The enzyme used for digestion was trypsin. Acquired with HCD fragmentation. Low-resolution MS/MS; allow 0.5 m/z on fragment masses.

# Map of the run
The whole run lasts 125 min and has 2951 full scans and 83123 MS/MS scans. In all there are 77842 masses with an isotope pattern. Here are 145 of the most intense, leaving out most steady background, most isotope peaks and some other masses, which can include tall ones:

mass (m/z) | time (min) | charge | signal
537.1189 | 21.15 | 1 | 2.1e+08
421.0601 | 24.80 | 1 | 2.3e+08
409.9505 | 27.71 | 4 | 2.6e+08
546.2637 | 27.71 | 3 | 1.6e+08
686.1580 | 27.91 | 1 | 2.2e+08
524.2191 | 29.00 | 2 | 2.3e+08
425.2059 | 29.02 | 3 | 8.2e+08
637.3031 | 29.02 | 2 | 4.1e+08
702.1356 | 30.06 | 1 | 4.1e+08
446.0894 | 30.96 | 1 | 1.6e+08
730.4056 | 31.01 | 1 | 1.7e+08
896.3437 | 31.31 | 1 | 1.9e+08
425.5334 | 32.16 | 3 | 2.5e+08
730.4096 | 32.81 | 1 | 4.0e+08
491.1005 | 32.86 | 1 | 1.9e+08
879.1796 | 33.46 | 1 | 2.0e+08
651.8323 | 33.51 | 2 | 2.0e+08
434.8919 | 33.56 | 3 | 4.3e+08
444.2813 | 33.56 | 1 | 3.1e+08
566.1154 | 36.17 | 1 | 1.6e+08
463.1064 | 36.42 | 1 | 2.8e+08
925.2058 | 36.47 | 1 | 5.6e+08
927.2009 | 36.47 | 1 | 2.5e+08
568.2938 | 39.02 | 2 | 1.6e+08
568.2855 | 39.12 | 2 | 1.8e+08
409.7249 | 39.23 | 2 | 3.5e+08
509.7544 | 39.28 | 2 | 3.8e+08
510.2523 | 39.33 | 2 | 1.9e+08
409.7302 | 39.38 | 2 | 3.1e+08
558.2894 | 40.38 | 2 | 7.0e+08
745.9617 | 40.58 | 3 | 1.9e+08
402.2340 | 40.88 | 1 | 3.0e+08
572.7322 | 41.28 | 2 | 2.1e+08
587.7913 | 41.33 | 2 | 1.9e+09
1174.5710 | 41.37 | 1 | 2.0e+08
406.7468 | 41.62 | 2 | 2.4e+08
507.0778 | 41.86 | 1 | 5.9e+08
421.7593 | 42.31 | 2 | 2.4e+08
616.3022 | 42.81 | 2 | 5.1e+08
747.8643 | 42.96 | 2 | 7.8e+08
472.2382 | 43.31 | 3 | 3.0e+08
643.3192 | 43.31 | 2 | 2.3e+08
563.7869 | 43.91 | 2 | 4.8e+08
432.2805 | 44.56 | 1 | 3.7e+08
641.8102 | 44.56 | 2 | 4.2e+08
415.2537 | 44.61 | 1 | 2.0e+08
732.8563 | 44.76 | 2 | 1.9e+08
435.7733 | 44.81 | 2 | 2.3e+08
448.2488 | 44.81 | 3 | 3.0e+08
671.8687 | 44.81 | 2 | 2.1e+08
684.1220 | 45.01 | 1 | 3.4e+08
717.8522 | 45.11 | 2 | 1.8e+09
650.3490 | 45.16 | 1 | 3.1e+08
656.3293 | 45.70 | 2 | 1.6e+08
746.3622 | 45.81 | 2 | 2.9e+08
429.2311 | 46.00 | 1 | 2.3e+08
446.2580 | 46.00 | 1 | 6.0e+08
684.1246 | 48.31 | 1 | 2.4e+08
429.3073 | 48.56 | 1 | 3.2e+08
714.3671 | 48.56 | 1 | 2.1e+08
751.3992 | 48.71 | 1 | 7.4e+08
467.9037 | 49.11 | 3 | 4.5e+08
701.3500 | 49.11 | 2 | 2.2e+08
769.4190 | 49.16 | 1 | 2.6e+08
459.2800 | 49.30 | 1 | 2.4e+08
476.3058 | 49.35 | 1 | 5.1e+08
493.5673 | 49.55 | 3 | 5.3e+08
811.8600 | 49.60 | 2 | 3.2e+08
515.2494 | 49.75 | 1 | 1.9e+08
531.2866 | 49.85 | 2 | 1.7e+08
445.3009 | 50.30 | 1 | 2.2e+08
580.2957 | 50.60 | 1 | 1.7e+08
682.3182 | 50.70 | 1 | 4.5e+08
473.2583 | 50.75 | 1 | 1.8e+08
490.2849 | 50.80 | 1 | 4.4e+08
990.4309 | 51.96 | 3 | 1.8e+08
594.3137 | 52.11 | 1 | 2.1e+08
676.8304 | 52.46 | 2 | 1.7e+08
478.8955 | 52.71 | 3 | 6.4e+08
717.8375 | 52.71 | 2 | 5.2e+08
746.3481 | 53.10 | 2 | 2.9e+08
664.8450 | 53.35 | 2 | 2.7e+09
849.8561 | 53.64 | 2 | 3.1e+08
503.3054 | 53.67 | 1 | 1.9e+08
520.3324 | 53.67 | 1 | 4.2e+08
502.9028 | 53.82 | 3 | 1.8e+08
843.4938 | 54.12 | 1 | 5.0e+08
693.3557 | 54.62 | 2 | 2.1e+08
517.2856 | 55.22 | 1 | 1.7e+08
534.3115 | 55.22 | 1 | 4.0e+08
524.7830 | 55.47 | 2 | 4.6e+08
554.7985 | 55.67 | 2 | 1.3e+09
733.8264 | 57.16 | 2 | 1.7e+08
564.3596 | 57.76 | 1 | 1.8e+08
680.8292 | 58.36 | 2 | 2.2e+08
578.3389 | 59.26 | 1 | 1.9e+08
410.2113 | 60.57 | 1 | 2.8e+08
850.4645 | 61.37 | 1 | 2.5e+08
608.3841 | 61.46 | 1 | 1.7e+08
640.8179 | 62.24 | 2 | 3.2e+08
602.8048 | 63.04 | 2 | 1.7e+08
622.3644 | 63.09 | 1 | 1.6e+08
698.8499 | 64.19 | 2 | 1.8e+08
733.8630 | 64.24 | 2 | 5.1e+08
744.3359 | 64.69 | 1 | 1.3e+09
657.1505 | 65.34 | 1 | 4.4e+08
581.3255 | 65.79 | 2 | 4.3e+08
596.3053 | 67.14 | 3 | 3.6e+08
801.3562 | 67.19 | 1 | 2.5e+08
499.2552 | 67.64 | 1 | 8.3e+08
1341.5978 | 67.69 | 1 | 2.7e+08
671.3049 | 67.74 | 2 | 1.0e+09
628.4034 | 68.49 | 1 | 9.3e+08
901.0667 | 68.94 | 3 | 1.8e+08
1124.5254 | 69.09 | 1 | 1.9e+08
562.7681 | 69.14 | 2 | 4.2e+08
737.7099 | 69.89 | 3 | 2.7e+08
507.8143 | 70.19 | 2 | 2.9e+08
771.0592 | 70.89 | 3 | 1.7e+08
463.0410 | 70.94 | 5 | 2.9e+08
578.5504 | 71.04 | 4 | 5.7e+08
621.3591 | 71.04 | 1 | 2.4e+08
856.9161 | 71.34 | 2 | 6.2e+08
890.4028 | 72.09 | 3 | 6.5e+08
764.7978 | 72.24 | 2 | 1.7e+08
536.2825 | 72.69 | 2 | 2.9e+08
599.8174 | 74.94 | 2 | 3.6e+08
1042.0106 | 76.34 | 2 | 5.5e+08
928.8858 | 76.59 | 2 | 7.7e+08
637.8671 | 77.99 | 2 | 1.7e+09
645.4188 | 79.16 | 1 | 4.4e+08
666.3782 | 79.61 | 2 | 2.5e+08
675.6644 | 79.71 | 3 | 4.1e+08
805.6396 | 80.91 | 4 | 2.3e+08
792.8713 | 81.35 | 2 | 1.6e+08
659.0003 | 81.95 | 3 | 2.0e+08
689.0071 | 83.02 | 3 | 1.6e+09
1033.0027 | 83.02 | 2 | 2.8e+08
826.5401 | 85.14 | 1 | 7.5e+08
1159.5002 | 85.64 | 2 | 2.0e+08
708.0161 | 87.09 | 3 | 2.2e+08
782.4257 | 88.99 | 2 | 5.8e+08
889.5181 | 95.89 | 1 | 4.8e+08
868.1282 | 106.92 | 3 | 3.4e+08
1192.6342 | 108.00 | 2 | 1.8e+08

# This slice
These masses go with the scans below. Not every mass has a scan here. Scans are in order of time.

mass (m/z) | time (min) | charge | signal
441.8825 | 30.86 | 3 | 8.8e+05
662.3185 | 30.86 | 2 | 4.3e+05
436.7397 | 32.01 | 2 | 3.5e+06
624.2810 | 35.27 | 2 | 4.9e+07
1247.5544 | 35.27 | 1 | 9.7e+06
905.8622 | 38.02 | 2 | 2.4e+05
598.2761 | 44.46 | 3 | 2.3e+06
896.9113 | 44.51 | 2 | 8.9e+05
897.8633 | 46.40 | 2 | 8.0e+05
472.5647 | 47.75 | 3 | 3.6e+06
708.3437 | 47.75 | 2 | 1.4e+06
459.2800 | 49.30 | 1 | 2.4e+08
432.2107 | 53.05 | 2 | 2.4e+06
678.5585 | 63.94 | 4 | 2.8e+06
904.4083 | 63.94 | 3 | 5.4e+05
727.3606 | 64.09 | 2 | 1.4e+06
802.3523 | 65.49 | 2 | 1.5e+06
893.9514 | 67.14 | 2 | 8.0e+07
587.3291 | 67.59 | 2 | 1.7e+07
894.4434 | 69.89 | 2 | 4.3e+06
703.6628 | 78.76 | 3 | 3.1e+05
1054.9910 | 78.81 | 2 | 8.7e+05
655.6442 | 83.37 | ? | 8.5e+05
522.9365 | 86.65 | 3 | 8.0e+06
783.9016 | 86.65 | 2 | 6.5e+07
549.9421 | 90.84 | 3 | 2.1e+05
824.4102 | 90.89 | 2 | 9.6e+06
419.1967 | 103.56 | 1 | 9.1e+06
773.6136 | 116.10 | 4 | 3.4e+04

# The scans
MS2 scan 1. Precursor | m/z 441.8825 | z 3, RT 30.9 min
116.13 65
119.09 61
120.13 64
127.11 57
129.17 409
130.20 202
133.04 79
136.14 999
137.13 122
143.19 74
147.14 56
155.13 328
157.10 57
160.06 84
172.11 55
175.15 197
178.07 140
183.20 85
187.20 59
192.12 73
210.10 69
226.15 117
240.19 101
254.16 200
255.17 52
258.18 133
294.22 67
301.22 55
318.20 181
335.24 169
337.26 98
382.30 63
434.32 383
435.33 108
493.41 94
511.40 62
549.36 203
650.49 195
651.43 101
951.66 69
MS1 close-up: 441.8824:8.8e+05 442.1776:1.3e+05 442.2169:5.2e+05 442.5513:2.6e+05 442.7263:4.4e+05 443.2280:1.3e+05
Rank 1: EKPGVYTDVC(cam)R, confident, 99%
Peak assignments:
136.14  imm. Y
434.32  y(3)
549.36  y(4)
175.15  y(1)
650.49  y(5)
318.20  y(2)-NH3
335.24  y(2)
258.18  b(2)
435.33  y(3) iso1
240.19  b(2)-H2O
651.43  y(5) iso1
337.26  b(3)-H2O
493.41  b(5)-H2O
511.40  b(5)
157.10  y(1)-H2O

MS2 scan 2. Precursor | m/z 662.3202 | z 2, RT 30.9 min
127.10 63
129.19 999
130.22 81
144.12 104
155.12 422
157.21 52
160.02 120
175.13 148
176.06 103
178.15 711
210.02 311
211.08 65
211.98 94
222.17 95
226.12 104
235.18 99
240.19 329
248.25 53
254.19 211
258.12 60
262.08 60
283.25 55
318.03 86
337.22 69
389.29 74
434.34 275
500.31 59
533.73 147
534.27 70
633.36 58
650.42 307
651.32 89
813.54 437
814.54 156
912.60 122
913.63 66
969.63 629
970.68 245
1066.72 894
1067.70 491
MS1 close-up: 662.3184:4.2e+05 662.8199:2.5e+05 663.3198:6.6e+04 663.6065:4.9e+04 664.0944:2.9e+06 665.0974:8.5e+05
Same neutral mass as scan 1, at another charge and at about the same time. The peaks in common include that scan's y(1), y(3) and y(5).
Rank 1: EKPGVYTDVC(cam)R, confident, 99%
Peak assignments:
1066.72  y(9)
969.63  y(8)
1067.70  y(9) iso1
813.54  y(6)
650.42  y(5)
434.34  y(3)
970.68  y(8) iso1
814.54  y(6) iso1
175.13  y(1)
912.60  y(7)
651.32  y(5) iso1
337.22  b(3)-H2O
913.63  y(7) iso1
633.36  y(5)-NH3
157.21  y(1)-H2O

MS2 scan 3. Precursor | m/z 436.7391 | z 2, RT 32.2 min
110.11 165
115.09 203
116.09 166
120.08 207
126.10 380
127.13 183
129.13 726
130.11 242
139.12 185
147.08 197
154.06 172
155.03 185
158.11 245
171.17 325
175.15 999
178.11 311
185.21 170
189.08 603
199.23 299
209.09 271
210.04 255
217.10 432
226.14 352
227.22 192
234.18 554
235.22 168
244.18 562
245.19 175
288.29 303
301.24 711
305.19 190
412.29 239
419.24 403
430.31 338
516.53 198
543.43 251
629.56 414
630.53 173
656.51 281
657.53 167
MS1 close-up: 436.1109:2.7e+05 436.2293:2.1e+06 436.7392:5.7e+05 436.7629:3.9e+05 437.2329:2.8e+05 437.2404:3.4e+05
Rank 1: QDARNLR, possible, 60% / TDLLPEGK, unlikely, 15%
Another sequence also explains some of the peaks.
Peak assignments (first sequence):
175.15  y(1)
244.18  b(2)
629.56  y(5)
226.14  b(2)-H2O
288.29  y(2)
158.11  y(1)-NH3
630.53  y(5) iso1

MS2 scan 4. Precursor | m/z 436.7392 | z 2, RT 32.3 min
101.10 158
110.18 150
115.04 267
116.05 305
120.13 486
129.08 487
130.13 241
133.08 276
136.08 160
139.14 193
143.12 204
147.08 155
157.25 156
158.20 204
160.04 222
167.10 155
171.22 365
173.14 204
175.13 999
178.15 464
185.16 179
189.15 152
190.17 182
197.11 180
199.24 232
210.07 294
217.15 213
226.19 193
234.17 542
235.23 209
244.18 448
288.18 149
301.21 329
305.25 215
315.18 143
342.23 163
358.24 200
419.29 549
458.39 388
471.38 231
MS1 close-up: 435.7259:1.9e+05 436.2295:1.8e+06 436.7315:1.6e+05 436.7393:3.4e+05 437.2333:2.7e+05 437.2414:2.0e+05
Rank 1: QDARNLR, likely, 80% / GWGTARPK, unlikely, 5%
Another sequence also explains some of the peaks.
Peak assignments (first sequence):
175.13  y(1)
244.18  b(2)
471.38  b(4)
158.20  y(1)-NH3
226.19  b(2)-H2O
101.10  a(1)
157.25  y(1)-H2O
288.18  y(2)
315.18  b(3)

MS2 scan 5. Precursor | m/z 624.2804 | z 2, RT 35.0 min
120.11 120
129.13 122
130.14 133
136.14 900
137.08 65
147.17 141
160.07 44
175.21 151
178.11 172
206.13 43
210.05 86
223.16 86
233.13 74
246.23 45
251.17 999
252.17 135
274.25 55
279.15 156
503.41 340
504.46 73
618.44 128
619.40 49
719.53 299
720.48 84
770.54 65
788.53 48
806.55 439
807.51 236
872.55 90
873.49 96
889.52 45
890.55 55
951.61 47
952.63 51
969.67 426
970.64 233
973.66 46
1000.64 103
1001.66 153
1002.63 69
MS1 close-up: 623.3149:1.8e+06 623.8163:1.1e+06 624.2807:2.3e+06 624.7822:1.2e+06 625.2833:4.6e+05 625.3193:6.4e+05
Rank 1: DYYSTDTQVR, confident, 99%
Peak assignments:
251.17  a(2)
136.14  imm. Y
806.55  y(7)
969.67  y(8)
503.41  y(4)
719.53  y(6)
807.51  y(7) iso1
970.64  y(8) iso1
279.15  b(2)
175.21  y(1)
618.44  y(5)
720.48  y(6) iso1
504.46  y(4) iso1
274.25  y(2)
952.63  y(8)-NH3
619.40  y(5) iso1
788.53  y(7)-H2O
951.61  y(8)-H2O

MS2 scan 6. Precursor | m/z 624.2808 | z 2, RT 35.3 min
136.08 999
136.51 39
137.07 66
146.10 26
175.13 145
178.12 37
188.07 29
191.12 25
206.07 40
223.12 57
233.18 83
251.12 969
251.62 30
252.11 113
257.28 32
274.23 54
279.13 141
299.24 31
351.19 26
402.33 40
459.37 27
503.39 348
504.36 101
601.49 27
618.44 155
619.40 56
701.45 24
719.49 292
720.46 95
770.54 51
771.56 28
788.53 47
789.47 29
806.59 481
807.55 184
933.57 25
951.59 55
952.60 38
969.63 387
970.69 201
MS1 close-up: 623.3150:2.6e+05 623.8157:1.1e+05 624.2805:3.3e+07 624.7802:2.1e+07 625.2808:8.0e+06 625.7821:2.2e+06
Same precursor as scan 5 and at about the same time. Recurring here: that scan's b(2), y(1), y(2), y(4), y(5), y(6), y(7) and y(8).
Rank 1: DYYSTDTQVR, confident, 99%
Peak assignments:
136.08  imm. Y
251.12  a(2)
806.59  y(7)
969.63  y(8)
503.39  y(4)
719.49  y(6)
970.69  y(8) iso1
807.55  y(7) iso1
618.44  y(5)
175.13  y(1)
279.13  b(2)
504.36  y(4) iso1
720.46  y(6) iso1
619.40  y(5) iso1
951.59  y(8)-H2O
274.23  y(2)
788.53  y(7)-H2O
402.33  y(3)
257.28  y(2)-NH3
701.45  y(6)-H2O

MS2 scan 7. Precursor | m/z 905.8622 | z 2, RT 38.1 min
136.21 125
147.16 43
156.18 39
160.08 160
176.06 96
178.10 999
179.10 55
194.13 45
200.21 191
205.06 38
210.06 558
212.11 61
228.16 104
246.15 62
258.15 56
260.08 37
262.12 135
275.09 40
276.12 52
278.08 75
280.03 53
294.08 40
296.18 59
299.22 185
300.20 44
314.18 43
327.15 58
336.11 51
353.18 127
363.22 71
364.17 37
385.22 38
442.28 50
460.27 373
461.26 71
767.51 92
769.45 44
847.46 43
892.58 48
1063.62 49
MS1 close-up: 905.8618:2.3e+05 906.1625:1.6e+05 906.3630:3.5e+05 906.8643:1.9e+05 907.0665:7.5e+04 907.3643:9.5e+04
Rank 1: YYGGC(cam)M(ox)GNGNNFPSEK, probable, 90%
Peak assignments:
460.27  y(4)
299.22  a(2)
363.22  y(3)
461.26  y(4) iso1
327.15  b(2)
258.15  y(2)-H2O
276.12  y(2)
442.28  y(4)-H2O
1063.62  y(10)
892.58  y(8)
147.16  y(1)

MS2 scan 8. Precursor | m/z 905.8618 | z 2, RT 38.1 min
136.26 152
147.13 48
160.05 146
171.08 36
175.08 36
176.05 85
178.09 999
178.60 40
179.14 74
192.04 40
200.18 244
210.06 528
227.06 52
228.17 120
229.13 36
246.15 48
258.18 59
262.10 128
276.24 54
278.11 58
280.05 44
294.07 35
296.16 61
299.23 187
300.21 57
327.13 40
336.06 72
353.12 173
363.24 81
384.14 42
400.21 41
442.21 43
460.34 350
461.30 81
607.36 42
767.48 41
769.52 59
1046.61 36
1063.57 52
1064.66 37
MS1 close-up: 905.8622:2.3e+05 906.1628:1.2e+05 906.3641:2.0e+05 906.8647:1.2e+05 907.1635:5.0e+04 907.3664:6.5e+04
Same precursor as scan 7 and at about the same time. Shared peaks include that scan's b(2), y(1), y(2), y(3), y(4) and y(10).
Rank 1: YYGGC(cam)M(ox)GNGNNFPSEK, confident, 99%
Peak assignments:
460.34  y(4)
299.23  a(2)
461.30  y(4) iso1
363.24  y(3)
258.18  y(2)-H2O
276.24  y(2)
1063.57  y(10)
147.13  y(1)
442.21  y(4)-H2O
384.14  b(3)
607.36  y(5)
327.13  b(2)
1064.66  y(10) iso1
1046.61  y(10)-NH3

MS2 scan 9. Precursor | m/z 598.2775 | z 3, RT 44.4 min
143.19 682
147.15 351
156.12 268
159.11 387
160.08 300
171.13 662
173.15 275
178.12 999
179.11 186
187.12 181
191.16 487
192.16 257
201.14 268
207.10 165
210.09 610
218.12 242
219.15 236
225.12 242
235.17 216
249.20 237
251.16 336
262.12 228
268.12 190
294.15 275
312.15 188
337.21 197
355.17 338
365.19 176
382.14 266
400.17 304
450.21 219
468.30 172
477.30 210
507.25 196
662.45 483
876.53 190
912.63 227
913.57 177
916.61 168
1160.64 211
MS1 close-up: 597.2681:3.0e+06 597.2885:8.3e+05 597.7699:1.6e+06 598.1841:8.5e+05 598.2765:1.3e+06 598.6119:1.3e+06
Rank 1: VAEFSVDENGHMSATAK, probable, 90%
Peak assignments:
143.19  a(2)
171.13  b(2)
147.15  y(1)
201.14  y(2)-NH3
218.12  y(2)
1160.64  y(11)
477.30  y(5)
916.61  y(9)

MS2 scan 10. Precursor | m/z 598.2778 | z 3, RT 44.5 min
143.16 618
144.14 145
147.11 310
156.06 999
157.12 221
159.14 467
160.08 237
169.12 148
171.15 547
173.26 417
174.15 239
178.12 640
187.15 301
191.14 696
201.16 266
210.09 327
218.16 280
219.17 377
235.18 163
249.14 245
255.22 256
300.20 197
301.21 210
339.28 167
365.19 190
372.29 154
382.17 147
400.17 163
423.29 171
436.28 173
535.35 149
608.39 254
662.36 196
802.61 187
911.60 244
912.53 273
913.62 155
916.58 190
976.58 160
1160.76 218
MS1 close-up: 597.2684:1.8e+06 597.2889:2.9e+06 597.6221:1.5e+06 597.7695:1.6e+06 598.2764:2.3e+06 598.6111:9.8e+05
Same precursor as scan 9 and at about the same time. Shared peaks include that scan's b(2), y(1), y(2) and y(9).
Rank 1: VAEFSVDENGHMSATAK, confident, 99%
Peak assignments:
143.16  a(2)
171.15  b(2)
147.11  y(1)
218.16  y(2)
201.16  y(2)-NH3
608.39  y(6)
301.21  y(3)-H2O
300.20  b(3)
916.58  y(9)
372.29  y(4)-H2O

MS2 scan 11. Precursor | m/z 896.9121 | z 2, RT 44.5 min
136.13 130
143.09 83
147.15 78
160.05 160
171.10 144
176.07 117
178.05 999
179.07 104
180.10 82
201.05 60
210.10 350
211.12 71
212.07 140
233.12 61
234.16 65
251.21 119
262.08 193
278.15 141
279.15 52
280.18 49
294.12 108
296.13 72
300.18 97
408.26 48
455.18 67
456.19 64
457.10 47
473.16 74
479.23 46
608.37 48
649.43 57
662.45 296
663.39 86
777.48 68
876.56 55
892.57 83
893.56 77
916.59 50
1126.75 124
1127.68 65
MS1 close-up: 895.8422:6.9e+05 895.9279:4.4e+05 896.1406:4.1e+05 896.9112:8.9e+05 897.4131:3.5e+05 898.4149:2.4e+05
The same neutral mass as scan 9, in a different charge state and at about the same time. Recurring here: that scan's b(2), y(1) and y(9).
Rank 1: VAEFSVDENGHMSATAK, likely, 80%
Peak assignments:
171.10  b(2)
300.18  b(3)
143.09  a(2)
147.15  y(1)
201.05  y(2)-NH3
916.59  y(9)
608.37  y(6)

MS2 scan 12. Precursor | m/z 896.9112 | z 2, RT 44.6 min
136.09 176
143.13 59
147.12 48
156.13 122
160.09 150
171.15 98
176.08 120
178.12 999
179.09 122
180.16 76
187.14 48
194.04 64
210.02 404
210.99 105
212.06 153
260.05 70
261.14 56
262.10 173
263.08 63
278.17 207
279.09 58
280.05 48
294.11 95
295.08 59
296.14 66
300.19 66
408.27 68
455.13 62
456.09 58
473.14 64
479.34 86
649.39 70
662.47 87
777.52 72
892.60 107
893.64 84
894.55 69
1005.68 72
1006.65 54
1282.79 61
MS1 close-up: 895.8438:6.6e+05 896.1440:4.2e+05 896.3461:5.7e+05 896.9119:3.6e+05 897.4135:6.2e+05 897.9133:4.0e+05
Rank 1: unknown

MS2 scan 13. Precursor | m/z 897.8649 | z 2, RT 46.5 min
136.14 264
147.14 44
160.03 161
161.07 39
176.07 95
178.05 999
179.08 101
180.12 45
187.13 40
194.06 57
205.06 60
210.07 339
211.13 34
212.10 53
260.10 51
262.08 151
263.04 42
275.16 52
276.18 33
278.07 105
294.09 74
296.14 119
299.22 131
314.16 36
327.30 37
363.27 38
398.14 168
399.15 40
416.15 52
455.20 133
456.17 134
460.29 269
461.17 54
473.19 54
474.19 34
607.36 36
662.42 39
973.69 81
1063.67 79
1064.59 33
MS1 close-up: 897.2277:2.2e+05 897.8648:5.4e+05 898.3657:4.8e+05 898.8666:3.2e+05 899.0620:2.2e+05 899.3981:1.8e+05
Relative to scan 8, this peptide measures about 15.99 Da lighter. The peaks in common include scan 8's b(2), y(1), y(3), y(4), y(5) and y(10).
Rank 1: YYGGC(cam)MGNGNNFPSEK, probable, 90%
Peak assignments:
460.29  y(4)
299.22  a(2)
1063.67  y(10)
461.17  y(4) iso1
147.14  y(1)
363.27  y(3)
327.30  b(2)
607.36  y(5)
1064.59  y(10) iso1

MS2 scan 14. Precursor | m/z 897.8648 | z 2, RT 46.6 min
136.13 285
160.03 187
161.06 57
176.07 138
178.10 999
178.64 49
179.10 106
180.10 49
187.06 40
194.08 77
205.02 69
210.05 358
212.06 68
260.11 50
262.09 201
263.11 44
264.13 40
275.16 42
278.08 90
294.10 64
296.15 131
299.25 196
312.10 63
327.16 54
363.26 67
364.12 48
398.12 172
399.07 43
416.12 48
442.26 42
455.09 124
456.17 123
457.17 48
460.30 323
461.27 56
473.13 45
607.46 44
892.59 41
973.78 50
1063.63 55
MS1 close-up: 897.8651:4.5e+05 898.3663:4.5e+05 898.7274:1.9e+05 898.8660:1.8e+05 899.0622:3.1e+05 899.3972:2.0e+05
The same precursor as scan 13 and at about the same time. The peaks in common include that scan's b(2), y(3), y(4), y(5) and y(10).
Rank 1: YYGGC(cam)MGNGNNFPSEK, probable, 90%
Peak assignments:
460.30  y(4)
299.25  a(2)
363.26  y(3)
461.27  y(4) iso1
1063.63  y(10)
327.16  b(2)
607.46  y(5)
442.26  y(4)-H2O
892.59  y(8)

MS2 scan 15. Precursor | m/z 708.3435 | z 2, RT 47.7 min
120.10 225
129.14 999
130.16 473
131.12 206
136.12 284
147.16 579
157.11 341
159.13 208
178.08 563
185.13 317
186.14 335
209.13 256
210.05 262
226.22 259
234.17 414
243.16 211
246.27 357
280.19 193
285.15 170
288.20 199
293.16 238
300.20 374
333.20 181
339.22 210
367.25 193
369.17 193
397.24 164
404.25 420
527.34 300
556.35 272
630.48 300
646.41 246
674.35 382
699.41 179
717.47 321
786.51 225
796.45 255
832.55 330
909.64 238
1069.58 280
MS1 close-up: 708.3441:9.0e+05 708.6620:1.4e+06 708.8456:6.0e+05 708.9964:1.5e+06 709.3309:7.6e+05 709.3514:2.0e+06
Rank 1: ALDFHN(deam)SPEGISK, confident, 98%
Peak assignments:
129.14  y(1)-H2O
147.16  y(1)
404.25  y(4)
234.17  y(2)
300.20  b(3)
157.11  a(2)
832.55  y(8)
717.47  y(7)
185.13  b(2)
630.48  y(6)
1069.58  b(10)
556.35  a(5)
120.10  imm. F
786.51  b(7)

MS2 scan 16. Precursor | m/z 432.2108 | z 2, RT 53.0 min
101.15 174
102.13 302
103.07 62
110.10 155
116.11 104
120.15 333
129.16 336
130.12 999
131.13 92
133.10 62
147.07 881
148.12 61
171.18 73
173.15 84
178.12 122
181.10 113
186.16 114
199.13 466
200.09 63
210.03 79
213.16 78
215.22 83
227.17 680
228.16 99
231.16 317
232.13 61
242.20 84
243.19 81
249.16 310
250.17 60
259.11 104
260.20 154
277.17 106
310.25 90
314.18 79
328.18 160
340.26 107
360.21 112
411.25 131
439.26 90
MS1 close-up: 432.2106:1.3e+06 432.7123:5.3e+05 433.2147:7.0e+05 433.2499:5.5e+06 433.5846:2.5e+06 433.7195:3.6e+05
Rank 1: EFTPELQ, likely, 80%
Peak assignments:
147.07  y(1)
129.16  y(1)-H2O
120.15  imm. F
249.16  a(2)
102.13  a(1)
260.20  y(2)
360.21  b(3)-H2O
277.17  b(2)
259.11  b(2)-H2O
242.20  y(2)-H2O

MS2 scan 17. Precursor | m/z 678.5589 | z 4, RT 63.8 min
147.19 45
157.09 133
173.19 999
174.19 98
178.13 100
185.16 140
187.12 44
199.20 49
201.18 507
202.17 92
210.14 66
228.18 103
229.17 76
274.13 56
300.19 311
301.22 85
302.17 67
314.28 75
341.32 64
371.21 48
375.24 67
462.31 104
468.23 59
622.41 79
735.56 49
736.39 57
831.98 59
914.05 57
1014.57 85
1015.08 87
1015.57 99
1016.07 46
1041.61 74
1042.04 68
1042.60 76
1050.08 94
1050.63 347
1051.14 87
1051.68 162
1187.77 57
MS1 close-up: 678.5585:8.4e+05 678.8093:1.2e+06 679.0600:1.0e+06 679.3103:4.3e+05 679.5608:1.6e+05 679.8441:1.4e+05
Rank 1: SLLADIASDYHNHSHGEELC(cam)SGGNK, confident, 99%
Peak assignments:
173.19  a(2)
201.18  b(2)
300.19  y(3)-H2O
462.31  y(5)
1050.08  y(19)++
1014.57  y(18)++
622.41  y(6)
314.28  b(3)
375.24  y(4)
1187.77  y(11)
735.56  y(7)
147.19  y(1)

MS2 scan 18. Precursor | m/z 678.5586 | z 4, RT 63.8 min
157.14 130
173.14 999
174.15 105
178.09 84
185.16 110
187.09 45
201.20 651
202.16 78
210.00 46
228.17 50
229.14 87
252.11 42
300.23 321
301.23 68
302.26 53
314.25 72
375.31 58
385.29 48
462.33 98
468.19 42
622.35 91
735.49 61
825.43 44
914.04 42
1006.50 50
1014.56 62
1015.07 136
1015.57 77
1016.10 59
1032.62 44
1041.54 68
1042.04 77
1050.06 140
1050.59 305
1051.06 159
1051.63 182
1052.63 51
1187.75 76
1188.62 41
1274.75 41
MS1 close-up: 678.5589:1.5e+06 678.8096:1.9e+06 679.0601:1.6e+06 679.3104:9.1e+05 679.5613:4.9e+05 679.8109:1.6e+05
The same precursor as scan 17 and at about the same time. The peaks in common include scan 17's b(2), b(3), y(4), y(5), y(6), y(7), y(18)++ and y(19)++.
Rank 1: SLLADIASDYHNHSHGEELC(cam)SGGNK, confident, 99%
Peak assignments:
173.14  a(2)
201.20  b(2)
300.23  y(3)-H2O
1050.59  y(10)
1050.06  y(19)++
462.33  y(5)
622.35  y(6)
314.25  b(3)
1014.56  y(18)++
735.49  y(7)
375.31  y(4)
385.29  b(4)

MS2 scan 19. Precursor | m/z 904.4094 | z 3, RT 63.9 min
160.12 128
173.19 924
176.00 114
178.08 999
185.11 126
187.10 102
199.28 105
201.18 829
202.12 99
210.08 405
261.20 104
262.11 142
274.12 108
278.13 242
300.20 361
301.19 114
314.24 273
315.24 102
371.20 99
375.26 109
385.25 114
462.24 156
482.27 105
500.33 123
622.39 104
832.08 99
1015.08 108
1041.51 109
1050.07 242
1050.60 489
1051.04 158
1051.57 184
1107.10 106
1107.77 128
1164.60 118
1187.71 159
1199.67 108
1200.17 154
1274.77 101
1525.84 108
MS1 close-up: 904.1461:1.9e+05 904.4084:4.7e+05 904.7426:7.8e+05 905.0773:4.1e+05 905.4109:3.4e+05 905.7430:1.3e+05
Same neutral mass as scan 17, at another charge and at about the same time. Shared peaks include that scan's b(2), b(3), y(4), y(5), y(6), y(11) and y(19)++.
Rank 1: SLLADIASDYHNHSHGEELC(cam)SGGNK, confident, 99%
Peak assignments:
173.19  a(2)
201.18  b(2)
1050.60  y(10)
300.20  y(3)-H2O
314.24  b(3)
1050.07  y(19)++
1187.71  y(11)
462.24  y(5)
500.33  b(5)
385.25  b(4)
375.26  y(4)
1199.67  y(22)++
1525.84  y(14)
482.27  b(5)-H2O
622.39  y(6)
261.20  y(2)

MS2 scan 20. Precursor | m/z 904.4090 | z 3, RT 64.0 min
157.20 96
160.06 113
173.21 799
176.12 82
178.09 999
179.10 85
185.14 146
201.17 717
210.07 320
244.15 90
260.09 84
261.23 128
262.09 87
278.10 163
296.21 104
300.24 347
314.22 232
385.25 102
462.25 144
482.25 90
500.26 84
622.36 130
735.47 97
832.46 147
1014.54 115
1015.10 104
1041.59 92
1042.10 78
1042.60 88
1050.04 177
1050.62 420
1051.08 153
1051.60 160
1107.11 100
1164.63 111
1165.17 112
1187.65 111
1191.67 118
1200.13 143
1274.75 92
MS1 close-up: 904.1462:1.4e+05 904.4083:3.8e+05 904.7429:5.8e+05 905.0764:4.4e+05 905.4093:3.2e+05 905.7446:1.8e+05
The same neutral mass as scan 18, in a different charge state and at about the same time. The peaks in common include that scan's b(2), b(3), b(4), y(5), y(6), y(7), y(18)++ and y(19)++.
Rank 1: SLLADIASDYHNHSHGEELC(cam)SGGNK, confident, 99%
Peak assignments:
173.21  a(2)
201.17  b(2)
300.24  y(3)-H2O
314.22  b(3)
1050.04  y(19)++
462.25  y(5)
622.36  y(6)
261.23  y(2)
1014.54  y(18)++
1187.65  y(11)
296.21  b(3)-H2O
385.25  b(4)
735.47  y(7)
244.15  y(2)-NH3
482.25  b(5)-H2O
500.26  b(5)

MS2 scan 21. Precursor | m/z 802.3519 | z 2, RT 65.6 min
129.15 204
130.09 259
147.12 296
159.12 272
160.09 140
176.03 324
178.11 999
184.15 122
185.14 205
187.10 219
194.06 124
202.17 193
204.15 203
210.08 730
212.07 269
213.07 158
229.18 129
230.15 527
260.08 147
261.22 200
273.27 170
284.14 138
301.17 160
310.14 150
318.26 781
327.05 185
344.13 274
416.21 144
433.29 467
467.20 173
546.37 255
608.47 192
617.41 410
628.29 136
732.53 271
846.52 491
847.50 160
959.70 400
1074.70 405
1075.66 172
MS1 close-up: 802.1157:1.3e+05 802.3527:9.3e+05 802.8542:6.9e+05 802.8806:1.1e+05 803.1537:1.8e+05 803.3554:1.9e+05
Rank 1: NDNWDLNDALDGGGK, confident, 99%
Peak assignments:
318.26  y(4)
230.15  b(2)
846.52  y(9)
433.29  y(5)
617.41  y(7)
1074.70  y(11)
959.70  y(10)
147.12  y(1)
344.13  b(3)
159.12  imm. W
732.53  y(8)
212.07  b(2)-H2O
130.09  y(1)-NH3
546.37  y(6)
187.10  y(2)-NH3
129.15  y(1)-H2O
204.15  y(2)
261.22  y(3)
202.17  a(2)
327.05  b(3)-NH3
1075.66  y(11) iso1
847.50  y(9) iso1
301.17  y(4)-NH3
416.21  y(5)-NH3
628.29  b(5)-NH3

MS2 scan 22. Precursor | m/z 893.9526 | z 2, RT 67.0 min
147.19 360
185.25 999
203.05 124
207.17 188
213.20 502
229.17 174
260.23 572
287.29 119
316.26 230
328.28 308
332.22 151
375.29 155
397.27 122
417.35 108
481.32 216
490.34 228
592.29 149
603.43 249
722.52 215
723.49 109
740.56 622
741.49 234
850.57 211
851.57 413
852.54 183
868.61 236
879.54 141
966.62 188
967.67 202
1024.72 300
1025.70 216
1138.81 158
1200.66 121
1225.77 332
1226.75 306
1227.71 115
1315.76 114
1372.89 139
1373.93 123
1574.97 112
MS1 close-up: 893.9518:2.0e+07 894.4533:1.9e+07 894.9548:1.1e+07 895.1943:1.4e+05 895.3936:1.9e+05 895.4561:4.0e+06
Rank 1: VLDSFSNGVQHLDDLK, confident, 99%
Peak assignments:
185.25  a(2)
740.56  y(6)
260.23  y(2)
213.20  b(2)
851.57  y(7)-NH3
147.19  y(1)
1225.77  y(11)
328.28  b(3)
1226.75  y(11) iso1
1024.72  y(9)
603.43  y(5)
868.61  y(7)
741.49  y(6) iso1
490.34  y(4)
1025.70  y(9) iso1
722.52  y(6)-H2O
850.57  y(7)-H2O
967.67  y(8)
852.54  y(7)-NH3 iso1
1138.81  y(10)
375.29  y(3)
1372.89  y(12)
1373.93  y(12) iso1
397.27  b(4)-H2O
1574.97  y(14)

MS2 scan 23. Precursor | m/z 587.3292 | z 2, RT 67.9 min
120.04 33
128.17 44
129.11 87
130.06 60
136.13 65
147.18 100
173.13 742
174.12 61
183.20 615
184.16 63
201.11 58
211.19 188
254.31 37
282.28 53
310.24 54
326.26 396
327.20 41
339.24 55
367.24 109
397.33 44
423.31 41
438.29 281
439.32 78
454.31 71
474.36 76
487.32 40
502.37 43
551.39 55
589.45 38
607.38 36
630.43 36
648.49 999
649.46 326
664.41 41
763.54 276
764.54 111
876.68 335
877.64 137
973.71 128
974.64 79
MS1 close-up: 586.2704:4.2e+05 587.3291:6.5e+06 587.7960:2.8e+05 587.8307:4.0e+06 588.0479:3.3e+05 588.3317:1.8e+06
Rank 1: SIPLDPIAGYK, confident, 99%
Peak assignments:
648.49  y(6)
173.13  a(2)
183.20  b(2)-H2O
876.68  y(8)
649.46  y(6) iso1
438.29  y(4)
763.54  y(7)
877.64  y(8) iso1
973.71  y(9)
764.54  y(7) iso1
367.24  y(3)
147.18  y(1)
129.11  y(1)-H2O
974.64  y(9) iso1
439.32  y(4) iso1
136.13  imm. Y
201.11  b(2)
551.39  y(5)
310.24  y(2)
487.32  y(9)++
630.43  y(6)-H2O

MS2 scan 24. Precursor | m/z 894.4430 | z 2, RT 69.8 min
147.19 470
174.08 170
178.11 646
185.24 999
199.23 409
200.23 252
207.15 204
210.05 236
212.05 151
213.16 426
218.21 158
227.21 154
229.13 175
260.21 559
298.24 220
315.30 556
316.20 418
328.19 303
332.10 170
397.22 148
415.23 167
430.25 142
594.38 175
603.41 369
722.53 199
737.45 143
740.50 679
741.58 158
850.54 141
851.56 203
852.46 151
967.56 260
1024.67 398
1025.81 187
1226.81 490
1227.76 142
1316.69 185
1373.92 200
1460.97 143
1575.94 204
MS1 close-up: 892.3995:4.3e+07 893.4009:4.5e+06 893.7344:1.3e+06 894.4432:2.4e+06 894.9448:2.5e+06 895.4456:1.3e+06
Compared with scan 22, the neutral mass is about 0.98 Da heavier. Shared peaks include scan 22's b(2), b(3), y(1), y(2), y(5), y(6), y(8) and y(9).
Rank 1: VLDSFSN(deam)GVQHLDDLK, confident, 99%
Peak assignments:
185.24  a(2)
740.50  y(6)
260.21  y(2)
1226.81  y(11)
147.19  y(1)
213.16  b(2)
1024.67  y(9)
603.41  y(5)
328.19  b(3)
967.56  y(8)
1575.94  y(14)
851.56  y(7)-NH3
1373.92  y(12)
1025.81  y(9) iso1
415.23  b(4)
741.58  y(6) iso1
397.22  b(4)-H2O
1460.97  y(13)
1227.76  y(11) iso1
850.54  y(7)-H2O

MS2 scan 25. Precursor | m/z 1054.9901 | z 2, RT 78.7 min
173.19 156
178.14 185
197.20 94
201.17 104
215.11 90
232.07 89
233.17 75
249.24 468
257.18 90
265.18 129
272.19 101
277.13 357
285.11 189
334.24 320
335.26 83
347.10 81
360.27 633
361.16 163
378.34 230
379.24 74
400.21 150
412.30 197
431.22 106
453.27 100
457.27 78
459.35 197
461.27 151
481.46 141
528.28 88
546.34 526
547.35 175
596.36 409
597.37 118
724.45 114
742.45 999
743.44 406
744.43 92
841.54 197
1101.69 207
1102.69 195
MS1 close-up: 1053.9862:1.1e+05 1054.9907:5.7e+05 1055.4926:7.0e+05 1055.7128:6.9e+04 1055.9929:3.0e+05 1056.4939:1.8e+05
Rank 1: YITVAC(cam)EGNPYVPVHFDGA, probable, 90%
Peak assignments:
742.45  y(7)
360.27  b(3)-H2O
546.34  y(5)
249.24  a(2)
743.44  y(7) iso1
277.13  b(2)
378.34  b(3)
1101.69  y(10)
459.35  b(4)-H2O
841.54  y(8)
547.35  y(5) iso1
361.16  b(3)-H2O iso1
724.45  y(7)-H2O
528.28  y(5)-H2O
379.24  b(3) iso1

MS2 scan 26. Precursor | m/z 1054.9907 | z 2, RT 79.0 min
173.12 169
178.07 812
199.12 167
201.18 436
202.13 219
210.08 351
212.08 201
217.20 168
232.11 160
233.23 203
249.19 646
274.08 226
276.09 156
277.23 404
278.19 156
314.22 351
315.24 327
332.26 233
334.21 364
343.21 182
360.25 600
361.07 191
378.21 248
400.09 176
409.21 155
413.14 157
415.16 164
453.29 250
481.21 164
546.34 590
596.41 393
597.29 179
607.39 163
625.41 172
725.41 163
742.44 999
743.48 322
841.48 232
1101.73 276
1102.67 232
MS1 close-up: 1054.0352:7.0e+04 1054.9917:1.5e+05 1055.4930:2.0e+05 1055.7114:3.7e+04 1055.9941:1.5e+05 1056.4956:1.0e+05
Same precursor as scan 25 and at about the same time. The peaks in common include scan 25's b(2), b(3), y(5), y(7), y(8) and y(10).
Rank 1: YITVAC(cam)EGNPYVPVHFDGA, probable, 90%
Peak assignments:
742.44  y(7)
249.19  a(2)
360.25  b(3)-H2O
546.34  y(5)
277.23  b(2)
743.48  y(7) iso1
1101.73  y(10)
378.21  b(3)
841.48  y(8)
1102.67  y(10) iso1
361.07  b(3)-H2O iso1
725.41  y(7)-NH3
409.21  y(4)

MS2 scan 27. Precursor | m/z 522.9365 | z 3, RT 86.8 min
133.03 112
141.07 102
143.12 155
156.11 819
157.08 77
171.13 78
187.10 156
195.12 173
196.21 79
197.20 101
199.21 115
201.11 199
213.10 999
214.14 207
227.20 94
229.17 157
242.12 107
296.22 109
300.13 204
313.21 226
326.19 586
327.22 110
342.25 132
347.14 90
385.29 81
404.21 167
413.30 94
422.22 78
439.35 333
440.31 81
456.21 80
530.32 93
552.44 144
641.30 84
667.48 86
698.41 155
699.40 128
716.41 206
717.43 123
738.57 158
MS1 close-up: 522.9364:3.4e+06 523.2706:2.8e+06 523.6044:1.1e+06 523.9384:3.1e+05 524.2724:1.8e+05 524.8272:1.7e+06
Rank 1: QLAC(cam)GEGLADLIIGH, confident, 99%
Peak assignments:
213.10  y(2)
156.11  y(1)
326.19  y(3)
439.35  y(4)
313.21  b(3)
716.41  b(7)
195.12  y(2)-H2O
738.57  y(7)
552.44  y(5)
717.43  b(7) iso1
296.22  b(3)-NH3
242.12  b(2)
530.32  b(5)
667.48  y(6)
641.30  b(6)-H2O
440.31  y(4) iso1
456.21  b(4)-NH3
422.22  y(4)-NH3

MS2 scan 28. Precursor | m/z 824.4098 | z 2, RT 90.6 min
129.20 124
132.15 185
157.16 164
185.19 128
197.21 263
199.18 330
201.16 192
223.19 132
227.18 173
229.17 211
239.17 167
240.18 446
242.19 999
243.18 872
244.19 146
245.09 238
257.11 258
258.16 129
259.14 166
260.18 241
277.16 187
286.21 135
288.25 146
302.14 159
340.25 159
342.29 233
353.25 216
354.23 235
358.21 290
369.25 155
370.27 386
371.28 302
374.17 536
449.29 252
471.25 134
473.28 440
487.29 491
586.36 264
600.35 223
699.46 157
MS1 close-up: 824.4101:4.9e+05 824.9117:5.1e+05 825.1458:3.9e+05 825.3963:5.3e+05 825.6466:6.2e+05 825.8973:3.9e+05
Rank 1: ILDEEVFEGDIQQL, confident, 99%
Peak assignments:
242.19  y(2)-H2O
370.27  y(3)-H2O
199.18  a(2)
260.18  y(2)
342.29  b(3)
600.35  b(5)
132.15  y(1)
227.18  b(2)
699.46  b(6)
471.25  b(4)

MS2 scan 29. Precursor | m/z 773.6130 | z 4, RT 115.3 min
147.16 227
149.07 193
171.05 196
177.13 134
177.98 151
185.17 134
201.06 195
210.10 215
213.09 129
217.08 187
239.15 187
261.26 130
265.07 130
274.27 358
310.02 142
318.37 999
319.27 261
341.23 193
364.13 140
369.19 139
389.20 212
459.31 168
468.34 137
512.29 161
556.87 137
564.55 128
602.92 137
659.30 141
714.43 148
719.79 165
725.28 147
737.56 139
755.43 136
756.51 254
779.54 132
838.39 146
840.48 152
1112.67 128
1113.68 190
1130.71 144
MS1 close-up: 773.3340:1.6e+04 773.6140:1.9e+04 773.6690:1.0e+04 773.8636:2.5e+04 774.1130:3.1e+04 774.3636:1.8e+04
Rank 1: DPEGLFLQDNIVAEFSVDENGH(cam)MSATAK, unlikely, 20% / DPEGLFLQDNIVAEFSVDE(cam)NGHMSATAK, unlikely, 5% / DPEGLFLQDNIVAEFSVDENGHM(cam)SATAK, unlikely, 5% / DPEGLFLQDNIVAE(cam)FSVDENGHMSATAK, unlikely, 5%
The fragments leave the site open.
Peak assignments (first sequence):
147.16  y(1)
239.15  y(5)++
459.31  y(5)-H2O
512.29  b(5)
840.48  y(15)++
659.30  b(6)
185.17  a(2)
213.09  b(2)

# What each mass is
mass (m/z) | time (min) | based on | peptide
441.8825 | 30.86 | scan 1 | EKPGVYTDVC(cam)R
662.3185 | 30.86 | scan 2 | EKPGVYTDVC(cam)R
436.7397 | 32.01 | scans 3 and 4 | QDARNLR (uncertain)
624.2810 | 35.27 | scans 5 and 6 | DYYSTDTQVR
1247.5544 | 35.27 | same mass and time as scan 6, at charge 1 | DYYSTDTQVR
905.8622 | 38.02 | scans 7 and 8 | YYGGC(cam)M(ox)GNGNNFPSEK
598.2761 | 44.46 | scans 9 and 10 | VAEFSVDENGHMSATAK
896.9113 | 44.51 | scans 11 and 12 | VAEFSVDENGHMSATAK (uncertain)
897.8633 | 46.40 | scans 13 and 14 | YYGGC(cam)MGNGNNFPSEK
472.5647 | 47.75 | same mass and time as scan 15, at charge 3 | ALDFHN(deam)SPEGISK
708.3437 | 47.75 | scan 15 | ALDFHN(deam)SPEGISK
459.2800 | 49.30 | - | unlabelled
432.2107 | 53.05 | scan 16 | EFTPELQ (uncertain)
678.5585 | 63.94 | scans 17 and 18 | SLLADIASDYHNHSHGEELC(cam)SGGNK
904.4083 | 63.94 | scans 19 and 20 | SLLADIASDYHNHSHGEELC(cam)SGGNK
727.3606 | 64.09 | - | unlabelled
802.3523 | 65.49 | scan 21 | NDNWDLNDALDGGGK
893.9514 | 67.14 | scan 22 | VLDSFSNGVQHLDDLK
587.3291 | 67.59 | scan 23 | SIPLDPIAGYK
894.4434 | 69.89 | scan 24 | VLDSFSN(deam)GVQHLDDLK
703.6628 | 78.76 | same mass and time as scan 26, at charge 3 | YITVAC(cam)EGNPYVPVHFDGA
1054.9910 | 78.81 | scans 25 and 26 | YITVAC(cam)EGNPYVPVHFDGA
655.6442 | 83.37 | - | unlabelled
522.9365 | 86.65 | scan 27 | QLAC(cam)GEGLADLIIGH
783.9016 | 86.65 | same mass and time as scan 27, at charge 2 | QLAC(cam)GEGLADLIIGH
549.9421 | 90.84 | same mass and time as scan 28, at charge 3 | ILDEEVFEGDIQQL
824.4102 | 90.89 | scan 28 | ILDEEVFEGDIQQL
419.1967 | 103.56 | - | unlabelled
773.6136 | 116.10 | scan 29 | DPEGLFLQDNIVAEFSVDENGH(cam)MSATAK (only a guess)